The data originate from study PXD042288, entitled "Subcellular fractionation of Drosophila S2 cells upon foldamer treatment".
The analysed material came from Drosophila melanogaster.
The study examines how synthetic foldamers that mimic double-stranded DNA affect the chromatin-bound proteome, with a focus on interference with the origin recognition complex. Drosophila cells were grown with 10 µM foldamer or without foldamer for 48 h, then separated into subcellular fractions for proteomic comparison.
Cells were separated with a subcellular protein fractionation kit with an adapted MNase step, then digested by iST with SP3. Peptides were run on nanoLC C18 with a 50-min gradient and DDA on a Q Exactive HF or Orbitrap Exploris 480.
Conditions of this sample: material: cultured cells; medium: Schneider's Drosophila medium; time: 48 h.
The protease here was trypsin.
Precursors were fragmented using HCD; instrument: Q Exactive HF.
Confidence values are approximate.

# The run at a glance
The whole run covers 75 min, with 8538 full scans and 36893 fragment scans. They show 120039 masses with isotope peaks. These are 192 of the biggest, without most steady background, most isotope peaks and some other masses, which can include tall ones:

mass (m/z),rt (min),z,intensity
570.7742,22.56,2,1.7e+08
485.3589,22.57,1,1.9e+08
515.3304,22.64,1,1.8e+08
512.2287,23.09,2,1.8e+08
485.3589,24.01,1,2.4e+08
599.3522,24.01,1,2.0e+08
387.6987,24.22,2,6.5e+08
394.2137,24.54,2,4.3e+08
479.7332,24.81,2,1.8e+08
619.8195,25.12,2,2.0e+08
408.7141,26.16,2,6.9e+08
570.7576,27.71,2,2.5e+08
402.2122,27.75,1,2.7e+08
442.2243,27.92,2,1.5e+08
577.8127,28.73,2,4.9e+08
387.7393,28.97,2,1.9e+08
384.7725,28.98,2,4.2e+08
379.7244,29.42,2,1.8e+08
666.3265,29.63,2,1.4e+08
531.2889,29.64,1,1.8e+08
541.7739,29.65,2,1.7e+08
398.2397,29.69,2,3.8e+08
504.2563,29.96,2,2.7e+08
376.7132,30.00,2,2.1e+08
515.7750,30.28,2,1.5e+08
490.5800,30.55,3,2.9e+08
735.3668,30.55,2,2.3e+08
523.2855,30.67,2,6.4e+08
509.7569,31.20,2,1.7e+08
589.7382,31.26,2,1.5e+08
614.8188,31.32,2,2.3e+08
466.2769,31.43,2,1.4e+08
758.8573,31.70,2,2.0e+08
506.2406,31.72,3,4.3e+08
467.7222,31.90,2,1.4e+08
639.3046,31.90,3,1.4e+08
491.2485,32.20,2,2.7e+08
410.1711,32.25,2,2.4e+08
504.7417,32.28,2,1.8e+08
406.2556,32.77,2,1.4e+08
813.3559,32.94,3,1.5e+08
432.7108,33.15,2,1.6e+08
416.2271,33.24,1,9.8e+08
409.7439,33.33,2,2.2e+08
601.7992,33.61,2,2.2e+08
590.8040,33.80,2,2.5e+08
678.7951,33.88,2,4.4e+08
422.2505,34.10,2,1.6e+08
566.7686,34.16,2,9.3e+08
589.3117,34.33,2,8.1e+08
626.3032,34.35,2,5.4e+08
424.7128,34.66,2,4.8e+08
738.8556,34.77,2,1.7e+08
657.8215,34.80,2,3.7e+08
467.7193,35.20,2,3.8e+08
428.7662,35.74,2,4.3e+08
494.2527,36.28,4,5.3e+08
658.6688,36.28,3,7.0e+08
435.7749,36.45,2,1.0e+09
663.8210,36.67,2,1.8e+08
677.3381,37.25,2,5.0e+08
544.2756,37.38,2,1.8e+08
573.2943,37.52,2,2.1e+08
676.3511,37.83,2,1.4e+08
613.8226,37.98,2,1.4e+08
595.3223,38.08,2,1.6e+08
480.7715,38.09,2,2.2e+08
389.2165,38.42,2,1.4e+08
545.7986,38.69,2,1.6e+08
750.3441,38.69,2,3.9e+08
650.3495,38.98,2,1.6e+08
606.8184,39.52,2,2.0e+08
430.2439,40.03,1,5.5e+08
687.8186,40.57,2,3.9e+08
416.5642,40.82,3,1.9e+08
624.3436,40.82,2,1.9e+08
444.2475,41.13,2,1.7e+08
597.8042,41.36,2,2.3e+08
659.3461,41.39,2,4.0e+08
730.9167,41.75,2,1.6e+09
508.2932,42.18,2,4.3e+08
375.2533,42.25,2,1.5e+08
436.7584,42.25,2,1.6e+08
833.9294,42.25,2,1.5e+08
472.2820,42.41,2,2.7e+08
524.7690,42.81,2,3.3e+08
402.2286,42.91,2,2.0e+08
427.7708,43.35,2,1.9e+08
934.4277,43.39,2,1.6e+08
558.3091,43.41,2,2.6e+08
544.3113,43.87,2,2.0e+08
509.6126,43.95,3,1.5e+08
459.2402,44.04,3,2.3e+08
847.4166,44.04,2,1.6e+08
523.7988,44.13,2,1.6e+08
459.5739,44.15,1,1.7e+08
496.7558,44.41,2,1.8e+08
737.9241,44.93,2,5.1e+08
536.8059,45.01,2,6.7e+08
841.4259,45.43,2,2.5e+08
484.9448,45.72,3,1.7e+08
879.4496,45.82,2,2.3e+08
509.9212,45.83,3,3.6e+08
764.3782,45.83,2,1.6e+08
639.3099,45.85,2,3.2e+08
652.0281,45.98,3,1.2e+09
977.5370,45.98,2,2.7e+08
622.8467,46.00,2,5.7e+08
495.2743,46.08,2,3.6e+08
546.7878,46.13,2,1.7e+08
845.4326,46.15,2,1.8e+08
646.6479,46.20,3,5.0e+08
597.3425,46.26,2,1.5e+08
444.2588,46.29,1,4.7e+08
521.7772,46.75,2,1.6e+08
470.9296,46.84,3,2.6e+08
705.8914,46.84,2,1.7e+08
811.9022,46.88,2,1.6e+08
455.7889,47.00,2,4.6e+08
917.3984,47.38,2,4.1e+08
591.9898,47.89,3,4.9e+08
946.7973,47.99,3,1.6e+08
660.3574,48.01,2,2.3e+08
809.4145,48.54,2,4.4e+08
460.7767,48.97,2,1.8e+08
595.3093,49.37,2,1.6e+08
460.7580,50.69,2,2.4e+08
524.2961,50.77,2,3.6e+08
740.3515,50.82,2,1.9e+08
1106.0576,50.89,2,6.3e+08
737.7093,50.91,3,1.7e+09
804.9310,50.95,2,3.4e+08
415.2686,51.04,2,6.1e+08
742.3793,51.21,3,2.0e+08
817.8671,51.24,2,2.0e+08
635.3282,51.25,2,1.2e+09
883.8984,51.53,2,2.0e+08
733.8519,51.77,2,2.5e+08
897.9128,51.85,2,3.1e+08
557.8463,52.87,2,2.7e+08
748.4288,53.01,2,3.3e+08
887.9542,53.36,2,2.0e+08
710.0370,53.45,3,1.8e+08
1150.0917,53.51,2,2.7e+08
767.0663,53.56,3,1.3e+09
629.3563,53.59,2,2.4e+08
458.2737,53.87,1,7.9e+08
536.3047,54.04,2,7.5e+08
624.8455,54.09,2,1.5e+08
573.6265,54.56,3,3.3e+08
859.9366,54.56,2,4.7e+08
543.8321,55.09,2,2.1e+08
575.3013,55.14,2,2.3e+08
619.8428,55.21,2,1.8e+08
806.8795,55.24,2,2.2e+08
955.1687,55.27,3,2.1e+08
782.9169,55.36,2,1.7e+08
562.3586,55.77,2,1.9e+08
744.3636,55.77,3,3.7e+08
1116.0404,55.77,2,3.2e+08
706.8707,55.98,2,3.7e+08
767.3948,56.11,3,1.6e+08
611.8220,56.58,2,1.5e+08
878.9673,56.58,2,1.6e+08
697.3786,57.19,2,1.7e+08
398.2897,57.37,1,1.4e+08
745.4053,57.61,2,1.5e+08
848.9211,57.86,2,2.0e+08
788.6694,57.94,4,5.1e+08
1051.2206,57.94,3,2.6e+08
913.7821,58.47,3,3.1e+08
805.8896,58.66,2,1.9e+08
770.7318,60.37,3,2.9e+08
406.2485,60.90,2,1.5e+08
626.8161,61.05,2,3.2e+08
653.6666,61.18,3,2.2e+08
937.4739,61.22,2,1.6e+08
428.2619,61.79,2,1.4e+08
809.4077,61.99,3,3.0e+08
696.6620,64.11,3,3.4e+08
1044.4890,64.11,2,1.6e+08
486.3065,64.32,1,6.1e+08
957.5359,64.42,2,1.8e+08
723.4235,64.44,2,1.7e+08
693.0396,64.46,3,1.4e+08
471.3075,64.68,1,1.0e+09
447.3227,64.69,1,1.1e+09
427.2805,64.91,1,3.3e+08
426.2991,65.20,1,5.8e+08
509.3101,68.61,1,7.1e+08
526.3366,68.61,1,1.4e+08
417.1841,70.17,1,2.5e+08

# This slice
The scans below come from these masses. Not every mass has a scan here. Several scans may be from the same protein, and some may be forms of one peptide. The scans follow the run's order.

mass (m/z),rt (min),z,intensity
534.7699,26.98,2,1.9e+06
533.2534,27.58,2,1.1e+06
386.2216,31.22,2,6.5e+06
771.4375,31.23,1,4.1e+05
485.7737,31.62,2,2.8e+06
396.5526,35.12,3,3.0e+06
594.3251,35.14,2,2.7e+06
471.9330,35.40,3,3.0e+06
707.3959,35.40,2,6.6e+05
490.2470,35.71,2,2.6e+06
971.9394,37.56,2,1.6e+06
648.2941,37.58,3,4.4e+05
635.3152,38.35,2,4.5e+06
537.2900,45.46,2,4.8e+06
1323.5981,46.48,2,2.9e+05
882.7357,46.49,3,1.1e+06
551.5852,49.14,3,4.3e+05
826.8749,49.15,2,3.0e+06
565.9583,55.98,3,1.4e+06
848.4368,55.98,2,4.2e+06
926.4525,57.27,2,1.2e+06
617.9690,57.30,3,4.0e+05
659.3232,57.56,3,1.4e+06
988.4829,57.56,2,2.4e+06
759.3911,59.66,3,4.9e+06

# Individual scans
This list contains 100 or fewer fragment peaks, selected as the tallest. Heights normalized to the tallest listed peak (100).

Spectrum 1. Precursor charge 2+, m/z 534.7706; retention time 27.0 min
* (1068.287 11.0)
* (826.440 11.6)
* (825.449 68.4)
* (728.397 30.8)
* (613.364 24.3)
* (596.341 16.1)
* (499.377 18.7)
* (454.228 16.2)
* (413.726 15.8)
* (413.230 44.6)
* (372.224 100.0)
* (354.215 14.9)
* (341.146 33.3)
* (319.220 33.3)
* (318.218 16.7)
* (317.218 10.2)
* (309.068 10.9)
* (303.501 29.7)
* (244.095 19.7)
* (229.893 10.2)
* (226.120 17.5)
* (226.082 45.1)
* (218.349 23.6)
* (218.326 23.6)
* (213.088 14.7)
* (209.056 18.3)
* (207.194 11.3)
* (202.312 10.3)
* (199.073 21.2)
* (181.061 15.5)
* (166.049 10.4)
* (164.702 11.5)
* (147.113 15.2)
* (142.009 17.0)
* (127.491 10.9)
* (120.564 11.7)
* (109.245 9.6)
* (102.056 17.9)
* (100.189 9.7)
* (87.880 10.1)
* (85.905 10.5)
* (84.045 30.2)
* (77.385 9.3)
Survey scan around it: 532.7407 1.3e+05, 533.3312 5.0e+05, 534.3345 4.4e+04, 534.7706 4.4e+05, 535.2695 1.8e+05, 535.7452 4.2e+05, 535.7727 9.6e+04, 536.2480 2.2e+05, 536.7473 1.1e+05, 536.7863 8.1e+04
Top hit: ENPDQLPQK 0.99
Peaks accounted for:
y1: 147.113
y3: 372.224
y5: 613.364
y6: 728.397
y7: 825.449
y7++: 413.230
b2: 244.095
b3: 341.146
y3-H2O: 354.215
y5-NH3: 596.341
b2-H2O: 226.082
a1: 102.056
internal PD: 213.088
internal PQ: 226.120
internal PDQL: 454.228
imm(E-H2O): 84.045

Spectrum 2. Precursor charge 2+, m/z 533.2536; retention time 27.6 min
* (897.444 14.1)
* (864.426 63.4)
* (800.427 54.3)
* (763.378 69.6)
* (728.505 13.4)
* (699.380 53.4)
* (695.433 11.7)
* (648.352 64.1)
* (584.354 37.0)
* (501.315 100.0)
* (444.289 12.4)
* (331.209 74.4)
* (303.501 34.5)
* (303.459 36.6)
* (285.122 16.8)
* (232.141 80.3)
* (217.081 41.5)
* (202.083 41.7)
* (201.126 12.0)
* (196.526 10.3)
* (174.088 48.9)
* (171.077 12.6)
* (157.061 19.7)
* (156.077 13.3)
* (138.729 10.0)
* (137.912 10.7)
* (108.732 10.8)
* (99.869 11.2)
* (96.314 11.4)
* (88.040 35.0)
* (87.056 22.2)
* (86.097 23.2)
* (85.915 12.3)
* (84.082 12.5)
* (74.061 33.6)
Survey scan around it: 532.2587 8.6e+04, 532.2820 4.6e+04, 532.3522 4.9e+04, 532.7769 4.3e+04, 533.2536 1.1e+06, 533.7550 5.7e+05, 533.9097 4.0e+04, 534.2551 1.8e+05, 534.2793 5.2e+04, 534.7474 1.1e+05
Top hit: NSTDM(ox)GLVGR 0.99
Peaks accounted for:
y2: 232.141
y3: 331.209
y4: 444.289
y5: 501.315
y6: 648.352
y7: 763.378
y8: 864.426
b2: 202.083
y6-CH4SO: 584.354
y7-CH4SO: 699.380
y8-CH4SO: 800.427
b3-H2O: 285.122
a1: 87.056
a2: 174.088
internal TD: 217.081
imm(T): 74.061
imm(L/I): 86.097
imm(D): 88.040

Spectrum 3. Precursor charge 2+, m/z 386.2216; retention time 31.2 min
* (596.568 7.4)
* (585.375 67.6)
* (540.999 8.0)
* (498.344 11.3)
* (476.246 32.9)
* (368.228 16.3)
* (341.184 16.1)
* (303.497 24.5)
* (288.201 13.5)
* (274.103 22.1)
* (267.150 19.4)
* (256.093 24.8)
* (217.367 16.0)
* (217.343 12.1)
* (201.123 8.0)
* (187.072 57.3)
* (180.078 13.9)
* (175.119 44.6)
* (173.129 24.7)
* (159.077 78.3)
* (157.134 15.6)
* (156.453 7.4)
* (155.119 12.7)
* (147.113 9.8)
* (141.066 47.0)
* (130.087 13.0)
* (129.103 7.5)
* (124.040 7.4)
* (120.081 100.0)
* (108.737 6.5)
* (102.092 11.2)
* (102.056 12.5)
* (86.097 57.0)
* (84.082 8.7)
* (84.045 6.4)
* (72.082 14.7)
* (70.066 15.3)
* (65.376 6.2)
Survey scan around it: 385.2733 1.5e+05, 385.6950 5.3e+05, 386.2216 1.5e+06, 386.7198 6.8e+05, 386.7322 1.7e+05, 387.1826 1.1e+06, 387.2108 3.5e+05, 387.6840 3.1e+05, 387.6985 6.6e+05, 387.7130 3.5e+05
Top hit: GESIPIR 0.90
Peaks accounted for:
y1: 175.119
y2: 288.201
y4: 498.344
y5: 585.375
b2: 187.072
b3: 274.103
y3-NH3: 368.228
b3-H2O: 256.093
a2: 159.077
internal SI-CO: 173.129
internal SI: 201.123
imm(P): 70.066
imm(E-H2O): 84.045
imm(L/I): 86.097
imm(E): 102.056

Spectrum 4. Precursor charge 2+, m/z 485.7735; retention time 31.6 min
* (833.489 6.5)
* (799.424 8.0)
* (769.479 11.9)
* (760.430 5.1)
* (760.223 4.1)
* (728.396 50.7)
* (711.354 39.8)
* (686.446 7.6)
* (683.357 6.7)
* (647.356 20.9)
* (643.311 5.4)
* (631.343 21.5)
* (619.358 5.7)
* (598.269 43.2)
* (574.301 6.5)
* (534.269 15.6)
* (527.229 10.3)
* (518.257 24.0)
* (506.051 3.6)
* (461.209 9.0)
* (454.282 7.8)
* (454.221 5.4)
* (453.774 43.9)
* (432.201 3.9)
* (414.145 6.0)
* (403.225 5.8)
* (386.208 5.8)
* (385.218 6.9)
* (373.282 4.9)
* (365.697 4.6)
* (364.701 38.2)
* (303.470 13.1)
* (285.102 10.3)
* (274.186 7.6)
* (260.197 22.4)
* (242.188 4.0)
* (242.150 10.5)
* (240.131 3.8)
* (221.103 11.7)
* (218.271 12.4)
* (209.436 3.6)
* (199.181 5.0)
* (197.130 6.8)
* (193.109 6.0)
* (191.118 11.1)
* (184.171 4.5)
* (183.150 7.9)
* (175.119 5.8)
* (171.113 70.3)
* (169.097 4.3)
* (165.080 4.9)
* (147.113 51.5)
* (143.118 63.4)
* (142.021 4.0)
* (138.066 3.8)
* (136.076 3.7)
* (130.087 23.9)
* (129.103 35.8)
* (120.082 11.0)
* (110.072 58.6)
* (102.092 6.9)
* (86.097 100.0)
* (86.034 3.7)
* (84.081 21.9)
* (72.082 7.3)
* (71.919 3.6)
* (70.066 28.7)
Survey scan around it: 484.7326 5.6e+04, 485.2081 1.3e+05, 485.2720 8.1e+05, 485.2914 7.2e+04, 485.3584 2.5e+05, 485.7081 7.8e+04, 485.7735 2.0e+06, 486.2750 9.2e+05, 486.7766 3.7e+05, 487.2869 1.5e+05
Top hit: HM(ox)EIAIIK 0.99
Peaks accounted for:
y1: 147.113
y2: 260.197
y3: 373.282
y6: 686.446
y7: 833.489
b2: 285.102
b3: 414.145
b4: 527.229
b5: 598.269
b6: 711.354
y1-H2O: 129.103
y1-NH3: 130.087
y2-H2O: 242.188
y7-CH4SO: 769.479
b2-CH4SO: 221.103
b5-CH4SO: 534.269
b6-CH4SO: 647.356
a6: 683.357
parent-CH4SO++: 453.774
internal M(ox)EIA: 461.209
imm(K-NH3): 84.081
imm(L/I): 86.097
imm(H): 110.072

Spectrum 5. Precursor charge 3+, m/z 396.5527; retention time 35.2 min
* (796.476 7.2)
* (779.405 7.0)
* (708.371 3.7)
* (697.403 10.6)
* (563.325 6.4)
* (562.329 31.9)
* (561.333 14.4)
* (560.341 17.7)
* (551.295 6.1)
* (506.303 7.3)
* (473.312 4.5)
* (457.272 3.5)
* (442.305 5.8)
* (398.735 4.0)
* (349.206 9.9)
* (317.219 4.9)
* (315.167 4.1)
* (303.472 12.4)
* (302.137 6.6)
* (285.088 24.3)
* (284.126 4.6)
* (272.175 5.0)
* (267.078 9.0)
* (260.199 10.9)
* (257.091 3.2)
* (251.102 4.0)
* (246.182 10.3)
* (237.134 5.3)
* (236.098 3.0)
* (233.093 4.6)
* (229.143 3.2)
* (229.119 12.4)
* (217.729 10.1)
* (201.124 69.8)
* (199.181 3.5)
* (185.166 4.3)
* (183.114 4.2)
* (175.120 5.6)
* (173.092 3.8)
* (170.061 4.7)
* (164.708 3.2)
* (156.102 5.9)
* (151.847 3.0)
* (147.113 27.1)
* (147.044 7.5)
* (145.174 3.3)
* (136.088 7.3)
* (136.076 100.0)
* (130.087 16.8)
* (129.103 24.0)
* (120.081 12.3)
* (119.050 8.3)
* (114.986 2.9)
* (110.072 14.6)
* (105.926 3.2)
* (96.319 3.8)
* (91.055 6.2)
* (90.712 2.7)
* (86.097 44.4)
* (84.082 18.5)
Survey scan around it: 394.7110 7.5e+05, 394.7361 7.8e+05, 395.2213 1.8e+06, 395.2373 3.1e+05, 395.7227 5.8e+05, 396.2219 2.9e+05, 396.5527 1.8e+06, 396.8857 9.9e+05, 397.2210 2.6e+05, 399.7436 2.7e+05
Top hit: YDIVHSGVAVK 0.99
Peaks accounted for:
y1: 147.113
y2: 246.182
y3: 317.219
y5: 473.312
y6: 560.341
y7: 697.403
y7++: 349.206
y8: 796.476
y8++: 398.735
y1-H2O: 129.103
y1-NH3: 130.087
a2: 251.102
internal DI-CO: 201.124
internal DI: 229.119
internal VH: 237.134
internal SGVA: 315.167
imm(K-NH3): 84.082
imm(L/I): 86.097
imm(H): 110.072
imm(Y): 136.076

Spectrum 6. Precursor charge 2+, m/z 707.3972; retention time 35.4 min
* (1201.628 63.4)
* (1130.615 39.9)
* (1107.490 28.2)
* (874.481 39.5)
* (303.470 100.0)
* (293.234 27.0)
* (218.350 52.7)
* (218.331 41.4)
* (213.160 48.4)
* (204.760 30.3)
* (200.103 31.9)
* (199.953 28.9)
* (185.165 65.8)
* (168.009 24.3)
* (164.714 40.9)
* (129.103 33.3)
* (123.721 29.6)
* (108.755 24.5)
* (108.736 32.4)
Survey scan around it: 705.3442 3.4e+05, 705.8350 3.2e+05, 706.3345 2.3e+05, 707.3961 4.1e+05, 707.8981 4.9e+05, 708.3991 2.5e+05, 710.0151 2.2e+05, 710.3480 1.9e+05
Top hit: VIAQQLVQSHYK 0.90
Peaks accounted for:
y7: 874.481
y9: 1130.615
y10: 1201.628
b2: 213.160
y1-H2O: 129.103
a2: 185.165

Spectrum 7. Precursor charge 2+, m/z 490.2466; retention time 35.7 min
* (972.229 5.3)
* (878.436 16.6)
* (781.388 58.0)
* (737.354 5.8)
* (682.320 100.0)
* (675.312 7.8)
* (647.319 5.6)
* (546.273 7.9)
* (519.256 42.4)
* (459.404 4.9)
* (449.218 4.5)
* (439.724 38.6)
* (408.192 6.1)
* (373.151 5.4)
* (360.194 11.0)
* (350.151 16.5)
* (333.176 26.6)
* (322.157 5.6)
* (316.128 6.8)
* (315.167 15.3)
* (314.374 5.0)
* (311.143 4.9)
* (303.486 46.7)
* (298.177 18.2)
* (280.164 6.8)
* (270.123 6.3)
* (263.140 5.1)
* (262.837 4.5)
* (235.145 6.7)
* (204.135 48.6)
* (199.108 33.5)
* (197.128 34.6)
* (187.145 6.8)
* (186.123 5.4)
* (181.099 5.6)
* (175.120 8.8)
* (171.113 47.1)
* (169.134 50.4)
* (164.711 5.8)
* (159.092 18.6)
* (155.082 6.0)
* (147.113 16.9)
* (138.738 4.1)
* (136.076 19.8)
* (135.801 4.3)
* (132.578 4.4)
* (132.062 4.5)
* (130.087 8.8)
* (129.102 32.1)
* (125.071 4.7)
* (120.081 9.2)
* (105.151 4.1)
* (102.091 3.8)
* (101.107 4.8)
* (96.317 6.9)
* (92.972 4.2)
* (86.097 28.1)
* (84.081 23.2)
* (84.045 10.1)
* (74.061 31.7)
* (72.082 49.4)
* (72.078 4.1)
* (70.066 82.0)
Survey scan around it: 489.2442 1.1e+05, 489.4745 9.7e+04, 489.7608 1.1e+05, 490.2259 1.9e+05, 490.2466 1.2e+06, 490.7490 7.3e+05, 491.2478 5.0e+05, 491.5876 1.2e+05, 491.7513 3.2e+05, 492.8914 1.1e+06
Top hit: TPVYWEGK 0.99
Peaks accounted for:
y1: 147.113
y2: 204.135
y3: 333.176
y4: 519.256
y5: 682.320
y6: 781.388
y7: 878.436
y7++: 439.724
b2: 199.108
b3: 298.177
b5: 647.319
y1-H2O: 129.102
y1-NH3: 130.087
y2-H2O: 186.123
y3-H2O: 315.167
b2-H2O: 181.099
b3-H2O: 280.164
a1: 74.061
a2: 171.113
internal PV-CO: 169.134
internal PV: 197.128
internal VY-CO: 235.145
internal VY: 263.140
internal WE: 316.128
internal YW-CO: 322.157
internal YW: 350.151
internal PVY: 360.194
internal WEG: 373.151
internal VYW: 449.218
internal PVYW: 546.273
internal PVYWE: 675.312
imm(P): 70.066
imm(V): 72.082
imm(E-H2O): 84.045
imm(K-NH3): 84.081
imm(K): 101.107
imm(Y): 136.076
imm(W): 159.092

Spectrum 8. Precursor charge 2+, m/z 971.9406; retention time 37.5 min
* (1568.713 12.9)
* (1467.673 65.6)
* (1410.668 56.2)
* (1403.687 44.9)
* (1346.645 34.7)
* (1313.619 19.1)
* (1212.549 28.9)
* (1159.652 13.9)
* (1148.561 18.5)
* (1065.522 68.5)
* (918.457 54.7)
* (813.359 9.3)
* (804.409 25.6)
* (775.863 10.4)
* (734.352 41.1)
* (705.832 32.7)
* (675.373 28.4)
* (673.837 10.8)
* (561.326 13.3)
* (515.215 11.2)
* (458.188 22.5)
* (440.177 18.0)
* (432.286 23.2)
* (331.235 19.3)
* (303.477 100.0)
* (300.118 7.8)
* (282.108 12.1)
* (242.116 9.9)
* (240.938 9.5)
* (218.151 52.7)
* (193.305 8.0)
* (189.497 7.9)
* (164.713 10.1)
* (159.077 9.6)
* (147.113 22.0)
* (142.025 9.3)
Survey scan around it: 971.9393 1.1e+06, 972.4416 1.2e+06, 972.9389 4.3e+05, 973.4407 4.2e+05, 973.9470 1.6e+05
Top hit: ESTGTGPTM(ox)FNENETIAK 0.99
Peaks accounted for:
y1: 147.113
y2: 218.151
y3: 331.235
y4: 432.286
y5: 561.326
y6: 675.373
y7: 804.409
y8: 918.457
y9: 1065.522
y10: 1212.549
y11: 1313.619
y12: 1410.668
y12++: 705.832
y13: 1467.673
y13++: 734.352
y14: 1568.713
y10-CH4SO: 1148.561
y12-CH4SO++: 673.837
y13-CH4SO: 1403.687
y14-H2O++: 775.863
b3-H2O: 300.118
b5-H2O: 458.188
b6-H2O: 515.215
internal TG: 159.077

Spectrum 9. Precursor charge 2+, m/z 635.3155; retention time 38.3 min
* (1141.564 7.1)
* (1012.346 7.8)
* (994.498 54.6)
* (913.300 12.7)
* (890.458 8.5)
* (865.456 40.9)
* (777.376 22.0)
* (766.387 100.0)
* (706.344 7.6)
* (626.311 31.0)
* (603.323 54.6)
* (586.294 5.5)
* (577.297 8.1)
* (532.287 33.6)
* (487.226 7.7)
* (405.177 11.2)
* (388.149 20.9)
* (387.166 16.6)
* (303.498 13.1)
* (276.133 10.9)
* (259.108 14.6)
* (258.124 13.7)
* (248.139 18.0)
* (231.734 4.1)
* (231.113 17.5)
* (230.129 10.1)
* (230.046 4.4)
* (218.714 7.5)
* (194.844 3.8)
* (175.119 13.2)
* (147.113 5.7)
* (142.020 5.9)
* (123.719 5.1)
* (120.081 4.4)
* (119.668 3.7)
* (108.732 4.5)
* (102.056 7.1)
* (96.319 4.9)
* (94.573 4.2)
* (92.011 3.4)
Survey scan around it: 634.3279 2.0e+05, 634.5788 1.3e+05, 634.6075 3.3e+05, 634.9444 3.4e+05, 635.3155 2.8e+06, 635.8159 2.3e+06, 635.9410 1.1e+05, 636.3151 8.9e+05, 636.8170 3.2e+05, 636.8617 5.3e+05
Top hit: QFEVYAGSNVR 0.99
Peaks accounted for:
y1: 175.119
y5: 532.287
y6: 603.323
y7: 766.387
y8: 865.456
y9: 994.498
y10: 1141.564
b2: 276.133
b3: 405.177
y6-NH3: 586.294
b2-H2O: 258.124
b2-NH3: 259.108
b3-H2O: 387.166
b3-NH3: 388.149
b4-NH3: 487.226
a2: 248.139
parent-H2O++: 626.311
imm(E): 102.056
imm(F): 120.081

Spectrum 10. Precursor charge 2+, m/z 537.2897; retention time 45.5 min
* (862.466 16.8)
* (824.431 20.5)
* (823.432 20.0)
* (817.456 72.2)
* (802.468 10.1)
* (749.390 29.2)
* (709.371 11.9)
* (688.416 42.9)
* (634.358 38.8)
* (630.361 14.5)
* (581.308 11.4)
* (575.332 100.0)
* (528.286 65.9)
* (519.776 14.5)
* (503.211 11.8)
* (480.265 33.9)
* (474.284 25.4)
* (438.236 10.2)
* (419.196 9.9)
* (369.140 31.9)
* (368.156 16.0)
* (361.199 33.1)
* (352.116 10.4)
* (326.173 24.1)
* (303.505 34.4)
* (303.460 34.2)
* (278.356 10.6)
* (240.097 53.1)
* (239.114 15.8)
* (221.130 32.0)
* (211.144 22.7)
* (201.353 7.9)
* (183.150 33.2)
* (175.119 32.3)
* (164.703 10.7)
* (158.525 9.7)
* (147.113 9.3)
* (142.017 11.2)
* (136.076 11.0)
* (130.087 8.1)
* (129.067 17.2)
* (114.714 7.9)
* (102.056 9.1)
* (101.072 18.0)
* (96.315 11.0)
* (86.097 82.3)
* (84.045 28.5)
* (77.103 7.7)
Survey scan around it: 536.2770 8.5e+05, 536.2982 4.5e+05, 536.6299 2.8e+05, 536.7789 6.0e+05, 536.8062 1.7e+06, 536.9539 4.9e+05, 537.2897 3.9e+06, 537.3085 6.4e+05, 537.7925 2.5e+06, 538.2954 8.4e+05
Top hit: QQEITLWR 0.99
Peaks accounted for:
y1: 175.119
y2: 361.199
y3: 474.284
y4: 575.332
y5: 688.416
y6: 817.456
b2-H2O: 239.114
b2-NH3: 240.097
b3-H2O: 368.156
b3-NH3: 369.140
a1: 101.072
parent-H2O++: 528.286
imm(E-H2O): 84.045
imm(L/I): 86.097
imm(E): 102.056

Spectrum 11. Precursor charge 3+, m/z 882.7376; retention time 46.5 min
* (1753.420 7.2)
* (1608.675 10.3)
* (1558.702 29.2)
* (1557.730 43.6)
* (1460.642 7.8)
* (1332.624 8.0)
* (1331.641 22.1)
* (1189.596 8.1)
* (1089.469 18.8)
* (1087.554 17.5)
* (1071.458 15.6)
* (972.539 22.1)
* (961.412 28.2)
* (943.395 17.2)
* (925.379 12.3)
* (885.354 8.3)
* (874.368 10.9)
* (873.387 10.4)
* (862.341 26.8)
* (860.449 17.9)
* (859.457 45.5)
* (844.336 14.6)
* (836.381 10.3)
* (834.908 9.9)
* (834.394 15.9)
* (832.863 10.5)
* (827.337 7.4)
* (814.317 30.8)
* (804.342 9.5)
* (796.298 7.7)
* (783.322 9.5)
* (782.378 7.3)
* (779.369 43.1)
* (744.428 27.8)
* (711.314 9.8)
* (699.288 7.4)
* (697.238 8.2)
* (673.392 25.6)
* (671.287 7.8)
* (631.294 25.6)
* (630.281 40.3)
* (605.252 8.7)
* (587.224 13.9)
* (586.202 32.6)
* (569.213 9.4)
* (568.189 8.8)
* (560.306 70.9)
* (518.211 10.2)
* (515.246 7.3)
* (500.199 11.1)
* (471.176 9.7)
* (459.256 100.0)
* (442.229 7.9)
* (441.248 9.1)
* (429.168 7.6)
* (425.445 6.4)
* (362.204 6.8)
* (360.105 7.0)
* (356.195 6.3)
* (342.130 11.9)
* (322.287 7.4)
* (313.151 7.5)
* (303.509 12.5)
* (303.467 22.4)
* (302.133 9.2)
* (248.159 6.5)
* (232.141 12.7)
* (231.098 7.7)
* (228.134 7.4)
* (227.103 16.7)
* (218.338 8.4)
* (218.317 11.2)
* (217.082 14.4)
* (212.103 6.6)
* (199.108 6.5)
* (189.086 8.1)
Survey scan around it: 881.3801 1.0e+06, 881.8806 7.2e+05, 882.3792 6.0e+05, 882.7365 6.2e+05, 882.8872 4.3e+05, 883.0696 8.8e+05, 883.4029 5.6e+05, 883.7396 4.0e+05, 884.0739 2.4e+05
Top hit: SETEASEQVQPEDEDLDAITPNTK 0.99
Peaks accounted for:
y2: 248.159
y3: 362.204
y4: 459.256
y5: 560.306
y6: 673.392
y7: 744.428
y8: 859.457
y9: 972.539
y10: 1087.554
y12: 1331.641
y14: 1557.730
y14++: 779.369
b2: 217.082
b5: 518.211
b6: 605.252
b8: 862.341
b9: 961.412
b10: 1089.469
y4-H2O: 441.248
y4-NH3: 442.229
y15-H2O++: 834.394
b4-H2O: 429.168
b5-H2O: 500.199
b6-H2O: 587.224
b8-H2O: 844.336
b9-H2O: 943.395
b10-H2O: 1071.458
a2: 189.086
internal TP: 199.108
internal PN: 212.103
internal PE: 227.103
internal QV: 228.134
internal ET: 231.098
internal TEA: 302.133
internal TPN: 313.151
internal PED: 342.130
internal QVQ: 356.195
internal DED: 360.105
internal PEDE: 471.176
internal PEDED: 586.202
internal PEDEDL: 699.288

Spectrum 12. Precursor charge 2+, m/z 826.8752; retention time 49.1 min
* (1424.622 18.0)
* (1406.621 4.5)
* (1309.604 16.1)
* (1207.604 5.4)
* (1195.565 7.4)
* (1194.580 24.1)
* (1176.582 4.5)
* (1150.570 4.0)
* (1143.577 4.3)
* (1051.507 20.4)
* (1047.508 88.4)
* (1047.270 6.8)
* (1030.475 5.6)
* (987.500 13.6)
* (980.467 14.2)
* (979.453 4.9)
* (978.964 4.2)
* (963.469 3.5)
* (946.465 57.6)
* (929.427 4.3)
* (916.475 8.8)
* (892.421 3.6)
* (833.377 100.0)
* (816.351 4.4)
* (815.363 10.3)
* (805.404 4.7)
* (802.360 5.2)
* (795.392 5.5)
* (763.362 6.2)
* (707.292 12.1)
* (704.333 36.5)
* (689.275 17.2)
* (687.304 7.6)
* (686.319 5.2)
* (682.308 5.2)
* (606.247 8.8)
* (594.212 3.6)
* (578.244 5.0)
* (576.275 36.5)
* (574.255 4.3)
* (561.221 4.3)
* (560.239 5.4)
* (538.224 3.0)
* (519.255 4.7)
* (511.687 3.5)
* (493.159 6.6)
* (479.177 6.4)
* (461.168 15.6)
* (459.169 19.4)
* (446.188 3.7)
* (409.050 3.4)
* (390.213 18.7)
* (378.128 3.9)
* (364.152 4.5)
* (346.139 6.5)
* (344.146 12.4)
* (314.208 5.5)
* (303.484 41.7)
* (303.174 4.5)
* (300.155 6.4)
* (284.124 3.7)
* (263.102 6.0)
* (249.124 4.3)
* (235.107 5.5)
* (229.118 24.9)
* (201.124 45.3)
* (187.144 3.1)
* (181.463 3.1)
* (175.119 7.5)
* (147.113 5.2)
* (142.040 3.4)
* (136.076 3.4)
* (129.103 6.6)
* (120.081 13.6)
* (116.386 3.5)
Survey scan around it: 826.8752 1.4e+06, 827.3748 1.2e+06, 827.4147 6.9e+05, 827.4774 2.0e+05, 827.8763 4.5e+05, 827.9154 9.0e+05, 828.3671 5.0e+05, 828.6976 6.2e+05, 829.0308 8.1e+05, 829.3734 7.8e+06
Top hit: DLDDFTIEQGESQR 0.99
Peaks accounted for:
y1: 175.119
y2: 303.174
y3: 390.213
y4: 519.255
y5: 576.275
y6: 704.333
y7: 833.377
y8: 946.465
y9: 1047.508
y10: 1194.580
y11: 1309.604
y12: 1424.622
b2: 229.118
b3: 344.146
b4: 459.169
b5: 606.247
b6: 707.292
y6-H2O: 686.319
y6-NH3: 687.304
y7-H2O: 815.363
y7-NH3: 816.351
y8-NH3: 929.427
y9-NH3: 1030.475
y10-H2O: 1176.582
y12-H2O: 1406.621
b6-H2O: 689.275
b7-H2O: 802.360
a2: 201.124
a5: 578.244
internal DF-CO: 235.107
internal FT: 249.124
internal DF: 263.102
internal DFT-H2O: 346.139
internal DFT: 364.152
internal DDF: 378.128
internal DDFT: 479.177
imm(F): 120.081

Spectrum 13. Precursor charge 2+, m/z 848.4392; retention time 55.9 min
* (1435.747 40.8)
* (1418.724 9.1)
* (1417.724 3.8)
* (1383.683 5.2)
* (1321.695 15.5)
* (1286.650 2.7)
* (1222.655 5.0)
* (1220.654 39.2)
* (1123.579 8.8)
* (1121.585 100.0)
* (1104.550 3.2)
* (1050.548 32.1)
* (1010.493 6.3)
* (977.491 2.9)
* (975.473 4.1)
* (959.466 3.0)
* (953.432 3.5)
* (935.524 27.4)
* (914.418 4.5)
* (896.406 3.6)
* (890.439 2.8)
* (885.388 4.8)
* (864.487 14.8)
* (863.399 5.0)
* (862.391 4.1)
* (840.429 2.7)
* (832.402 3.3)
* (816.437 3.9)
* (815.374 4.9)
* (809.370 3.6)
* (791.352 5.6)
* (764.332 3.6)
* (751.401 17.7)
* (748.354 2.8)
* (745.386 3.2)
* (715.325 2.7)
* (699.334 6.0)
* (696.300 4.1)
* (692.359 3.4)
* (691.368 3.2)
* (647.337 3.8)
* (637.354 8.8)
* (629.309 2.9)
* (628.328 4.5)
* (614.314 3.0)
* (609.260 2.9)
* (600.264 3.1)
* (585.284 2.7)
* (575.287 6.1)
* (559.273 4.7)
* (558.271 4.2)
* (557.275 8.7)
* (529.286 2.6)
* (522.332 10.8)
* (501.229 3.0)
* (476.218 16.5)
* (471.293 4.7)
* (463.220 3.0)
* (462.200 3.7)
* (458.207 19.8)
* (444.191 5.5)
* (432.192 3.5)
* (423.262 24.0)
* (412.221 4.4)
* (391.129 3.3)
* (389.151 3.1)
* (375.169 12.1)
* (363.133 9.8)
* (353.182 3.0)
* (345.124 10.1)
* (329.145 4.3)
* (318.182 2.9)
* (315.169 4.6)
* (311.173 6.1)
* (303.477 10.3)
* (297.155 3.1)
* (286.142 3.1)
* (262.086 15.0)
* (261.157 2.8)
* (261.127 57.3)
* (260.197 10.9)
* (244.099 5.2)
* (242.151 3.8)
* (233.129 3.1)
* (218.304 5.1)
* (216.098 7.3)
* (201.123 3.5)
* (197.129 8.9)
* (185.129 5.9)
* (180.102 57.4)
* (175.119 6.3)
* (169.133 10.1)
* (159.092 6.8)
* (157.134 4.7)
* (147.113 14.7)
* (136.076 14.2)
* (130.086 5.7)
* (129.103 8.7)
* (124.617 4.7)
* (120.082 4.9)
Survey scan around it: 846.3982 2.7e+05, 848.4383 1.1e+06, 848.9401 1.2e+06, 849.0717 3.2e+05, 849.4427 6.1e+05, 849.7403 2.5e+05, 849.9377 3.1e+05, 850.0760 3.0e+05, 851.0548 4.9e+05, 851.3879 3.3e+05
Top hit: IM(ox)NTVADALNDVYLK 0.99
Peaks accounted for:
y1: 147.113
y2: 260.197
y3: 423.262
y4: 522.332
y5: 637.354
y6: 751.401
y7: 864.487
y8: 935.524
y9: 1050.548
y10: 1121.585
y11: 1220.654
y12: 1321.695
y13: 1435.747
b2: 261.127
b3: 375.169
b4: 476.218
b5: 575.287
b8: 832.402
y1-H2O: 129.103
y1-NH3: 130.086
y10-NH3: 1104.550
y13-H2O: 1417.724
y13-NH3: 1418.724
b2-CH4SO: 197.129
b3-CH4SO: 311.173
b4-CH4SO: 412.221
b4-H2O: 458.207
b5-H2O: 557.275
b8-NH3: 815.374
a2: 233.129
parent-CH4SO++: 816.437
internal AL-CO: 157.134
internal AL: 185.129
internal TV: 201.123
internal NT: 216.098
internal M(ox)N: 262.086
internal VAD: 286.142
internal NTV-H2O: 297.155
internal NTV: 315.169
internal NDV: 329.145
internal M(ox)NT-H2O: 345.124
internal M(ox)NT: 363.133
internal M(ox)NTV: 462.200
imm(Y): 136.076

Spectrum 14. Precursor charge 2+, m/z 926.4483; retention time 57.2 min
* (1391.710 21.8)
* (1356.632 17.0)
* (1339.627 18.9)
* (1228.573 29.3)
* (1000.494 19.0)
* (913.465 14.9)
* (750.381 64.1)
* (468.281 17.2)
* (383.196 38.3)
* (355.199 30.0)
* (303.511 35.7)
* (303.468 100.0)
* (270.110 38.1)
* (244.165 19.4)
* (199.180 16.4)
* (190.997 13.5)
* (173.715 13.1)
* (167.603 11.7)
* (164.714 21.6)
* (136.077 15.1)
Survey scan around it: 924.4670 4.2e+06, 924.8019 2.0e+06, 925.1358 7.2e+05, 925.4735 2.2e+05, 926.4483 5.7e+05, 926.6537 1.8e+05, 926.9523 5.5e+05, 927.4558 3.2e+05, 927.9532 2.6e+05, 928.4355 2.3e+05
Top hit: PGDLIQNNSYPFDFPK 0.90
Peaks accounted for:
y2: 244.165
y6: 750.381
y8: 1000.494
y10: 1228.573
y11: 1356.632
b3: 270.110
b4: 383.196
a4: 355.199
imm(Y): 136.077

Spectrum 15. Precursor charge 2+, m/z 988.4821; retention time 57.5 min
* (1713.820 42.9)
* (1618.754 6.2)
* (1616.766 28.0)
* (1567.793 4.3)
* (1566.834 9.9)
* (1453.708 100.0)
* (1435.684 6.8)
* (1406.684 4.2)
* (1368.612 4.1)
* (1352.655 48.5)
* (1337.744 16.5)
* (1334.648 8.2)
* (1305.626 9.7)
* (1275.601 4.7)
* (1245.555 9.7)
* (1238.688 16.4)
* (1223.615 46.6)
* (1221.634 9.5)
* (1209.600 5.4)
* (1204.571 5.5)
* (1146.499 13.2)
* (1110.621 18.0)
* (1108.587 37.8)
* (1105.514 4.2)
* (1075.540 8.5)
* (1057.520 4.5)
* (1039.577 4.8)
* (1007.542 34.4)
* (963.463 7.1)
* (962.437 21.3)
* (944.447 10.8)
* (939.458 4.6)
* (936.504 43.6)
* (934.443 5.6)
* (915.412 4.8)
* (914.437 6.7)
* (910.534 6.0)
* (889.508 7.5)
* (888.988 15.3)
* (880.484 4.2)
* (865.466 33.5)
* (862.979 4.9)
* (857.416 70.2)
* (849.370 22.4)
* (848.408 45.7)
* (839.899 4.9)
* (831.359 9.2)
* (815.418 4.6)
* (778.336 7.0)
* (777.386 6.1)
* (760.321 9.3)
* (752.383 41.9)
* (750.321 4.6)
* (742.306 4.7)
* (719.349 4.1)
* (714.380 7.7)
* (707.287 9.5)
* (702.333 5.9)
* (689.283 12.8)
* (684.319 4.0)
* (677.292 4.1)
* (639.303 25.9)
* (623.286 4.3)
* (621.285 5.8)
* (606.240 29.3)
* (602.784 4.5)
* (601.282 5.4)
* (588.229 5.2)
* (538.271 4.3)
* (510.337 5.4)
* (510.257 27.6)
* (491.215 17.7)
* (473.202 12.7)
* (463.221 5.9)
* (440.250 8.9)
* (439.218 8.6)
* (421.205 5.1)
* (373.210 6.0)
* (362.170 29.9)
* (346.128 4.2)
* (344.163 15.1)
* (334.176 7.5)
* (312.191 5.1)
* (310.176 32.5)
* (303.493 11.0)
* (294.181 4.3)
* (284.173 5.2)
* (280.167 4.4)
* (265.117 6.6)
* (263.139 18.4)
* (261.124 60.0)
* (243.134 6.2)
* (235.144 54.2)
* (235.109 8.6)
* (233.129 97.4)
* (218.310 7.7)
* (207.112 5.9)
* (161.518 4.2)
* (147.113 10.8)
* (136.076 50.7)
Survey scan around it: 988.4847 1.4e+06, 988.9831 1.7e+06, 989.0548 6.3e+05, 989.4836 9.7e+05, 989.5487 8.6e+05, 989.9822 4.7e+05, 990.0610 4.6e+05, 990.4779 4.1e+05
Top hit: YVPYTEDTAALLEAEYK 0.99
Peaks accounted for:
y1: 147.113
y2: 310.176
y3: 439.218
y4: 510.257
y5: 639.303
y6: 752.383
y7: 865.466
y8: 936.504
y9: 1007.542
y10: 1108.587
y11: 1223.615
y12: 1352.655
y13: 1453.708
y14: 1616.766
y15: 1713.820
y15++: 857.416
b2: 263.139
y3-H2O: 421.205
y5-H2O: 621.285
y12-H2O: 1334.648
y13-H2O: 1435.684
y15-H2O++: 848.408
a2: 235.144
internal PY-CO: 233.129
internal LE: 243.134
internal PY: 261.124
internal YT: 265.117
internal PYT-H2O: 344.163
internal PYT: 362.170
internal PYTE: 491.215
internal PYTED: 606.240
internal PYTEDT: 707.287
imm(Y): 136.076

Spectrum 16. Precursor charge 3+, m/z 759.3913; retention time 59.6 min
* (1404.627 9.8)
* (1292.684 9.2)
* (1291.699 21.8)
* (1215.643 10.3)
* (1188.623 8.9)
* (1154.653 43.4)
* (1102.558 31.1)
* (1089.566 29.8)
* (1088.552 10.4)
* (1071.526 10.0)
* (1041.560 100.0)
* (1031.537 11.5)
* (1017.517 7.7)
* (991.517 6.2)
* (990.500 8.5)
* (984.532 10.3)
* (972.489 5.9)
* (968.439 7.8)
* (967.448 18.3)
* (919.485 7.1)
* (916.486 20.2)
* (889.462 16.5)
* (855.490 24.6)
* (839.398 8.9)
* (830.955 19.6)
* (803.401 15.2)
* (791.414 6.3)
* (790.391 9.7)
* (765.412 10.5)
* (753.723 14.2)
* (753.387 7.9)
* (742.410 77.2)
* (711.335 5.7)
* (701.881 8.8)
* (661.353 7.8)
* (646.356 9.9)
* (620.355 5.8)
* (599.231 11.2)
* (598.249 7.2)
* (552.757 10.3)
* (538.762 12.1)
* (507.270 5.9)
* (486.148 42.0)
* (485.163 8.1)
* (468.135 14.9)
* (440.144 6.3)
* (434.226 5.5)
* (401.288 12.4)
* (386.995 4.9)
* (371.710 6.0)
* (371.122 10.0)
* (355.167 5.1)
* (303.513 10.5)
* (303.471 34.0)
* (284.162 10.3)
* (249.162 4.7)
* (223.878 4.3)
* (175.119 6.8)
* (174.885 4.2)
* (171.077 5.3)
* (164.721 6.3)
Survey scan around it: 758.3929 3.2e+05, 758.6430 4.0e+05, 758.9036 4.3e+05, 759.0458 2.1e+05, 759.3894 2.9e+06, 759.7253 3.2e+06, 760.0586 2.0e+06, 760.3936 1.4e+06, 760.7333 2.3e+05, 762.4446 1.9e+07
Top hit: QSGDDLLQQHLGELPEDILR 0.90
Peaks accounted for:
y1: 175.119
y3: 401.288
y6: 742.410
y6++: 371.710
y7: 855.490
y8: 984.532
y9: 1041.560
y10: 1154.653
y11: 1291.699
y11++: 646.356
y14++: 830.955
b13++: 711.335
y13-H2O++: 765.412
b4-NH3: 371.122
b5-H2O: 485.163
b5-NH3: 486.148
b6-H2O: 598.249
b6-NH3: 599.231
b8-H2O: 839.398
b9-H2O: 967.448
b9-NH3: 968.439
b10-H2O++: 552.757
b13-NH3: 1404.627
parent-H2O+++: 753.387
parent-NH3+++: 753.723
internal LQQH: 507.270
Probably mixed in: EELLHPVGDVVAQVENLGTEK (3+, m/z 759.40): y4 434.226, y6 661.353, y7 790.391, y8 889.462, y9 1017.517, y10 1088.552, b11 1188.623

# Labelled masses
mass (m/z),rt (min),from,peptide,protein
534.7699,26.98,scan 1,ENPDQLPQK,PAPLA1
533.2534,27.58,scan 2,NSTDM(ox)GLVGR,PAPLA1
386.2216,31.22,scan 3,GESIPIR,Vps26
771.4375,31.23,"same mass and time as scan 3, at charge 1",GESIPIR,Vps26
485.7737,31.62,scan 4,HM(ox)EIAIIK,Vps26
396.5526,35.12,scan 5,YDIVHSGVAVK,PAPLA1
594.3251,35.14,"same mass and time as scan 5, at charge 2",YDIVHSGVAVK,PAPLA1
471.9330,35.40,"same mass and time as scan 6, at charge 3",VIAQQLVQSHYK,PAPLA1
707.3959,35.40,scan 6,VIAQQLVQSHYK,PAPLA1
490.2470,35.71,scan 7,TPVYWEGK,PAPLA1
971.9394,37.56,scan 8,ESTGTGPTM(ox)FNENETIAK,Vps26
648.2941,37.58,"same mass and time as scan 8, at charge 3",ESTGTGPTM(ox)FNENETIAK,Vps26
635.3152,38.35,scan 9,QFEVYAGSNVR,Vps26
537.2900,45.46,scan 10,QQEITLWR,Vps26
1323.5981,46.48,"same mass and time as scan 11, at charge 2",SETEASEQVQPEDEDLDAITPNTK,Vps26
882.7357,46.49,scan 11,SETEASEQVQPEDEDLDAITPNTK,Vps26
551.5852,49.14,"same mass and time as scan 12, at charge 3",DLDDFTIEQGESQR,PAPLA1
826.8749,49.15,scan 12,DLDDFTIEQGESQR,PAPLA1
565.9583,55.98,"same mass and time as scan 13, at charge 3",IM(ox)NTVADALNDVYLK,PAPLA1
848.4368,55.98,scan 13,IM(ox)NTVADALNDVYLK,PAPLA1
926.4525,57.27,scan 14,PGDLIQNNSYPFDFPK,Vps26
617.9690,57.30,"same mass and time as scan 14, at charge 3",PGDLIQNNSYPFDFPK,Vps26
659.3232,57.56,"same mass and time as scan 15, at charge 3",YVPYTEDTAALLEAEYK,PAPLA1
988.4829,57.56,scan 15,YVPYTEDTAALLEAEYK,PAPLA1
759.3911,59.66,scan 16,QSGDDLLQQHLGELPEDILR,PAPLA1

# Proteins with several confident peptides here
- Scans 1, 2, 5, 6, 7, 12, 13, 15 and 16: 9 peptides of LD21067p (PAPLA1, Q9VLS7). These scans cover residues 1284-1294, 1331-1350, 1433-1440, 1458-1474, 1530-1543, 1574-1595, 1652-1666 and 1709-1717 of its 2016 residues.
- Scans 3, 4, 8, 9, 10, 11 and 14: 7 peptides of Vacuolar protein sorting-associated protein 26 (Vps26, Q9W552). These scans cover residues 95-110, 114-124, 203-210, 212-229, 240-246, 286-293 and 445-468 of its 478 residues.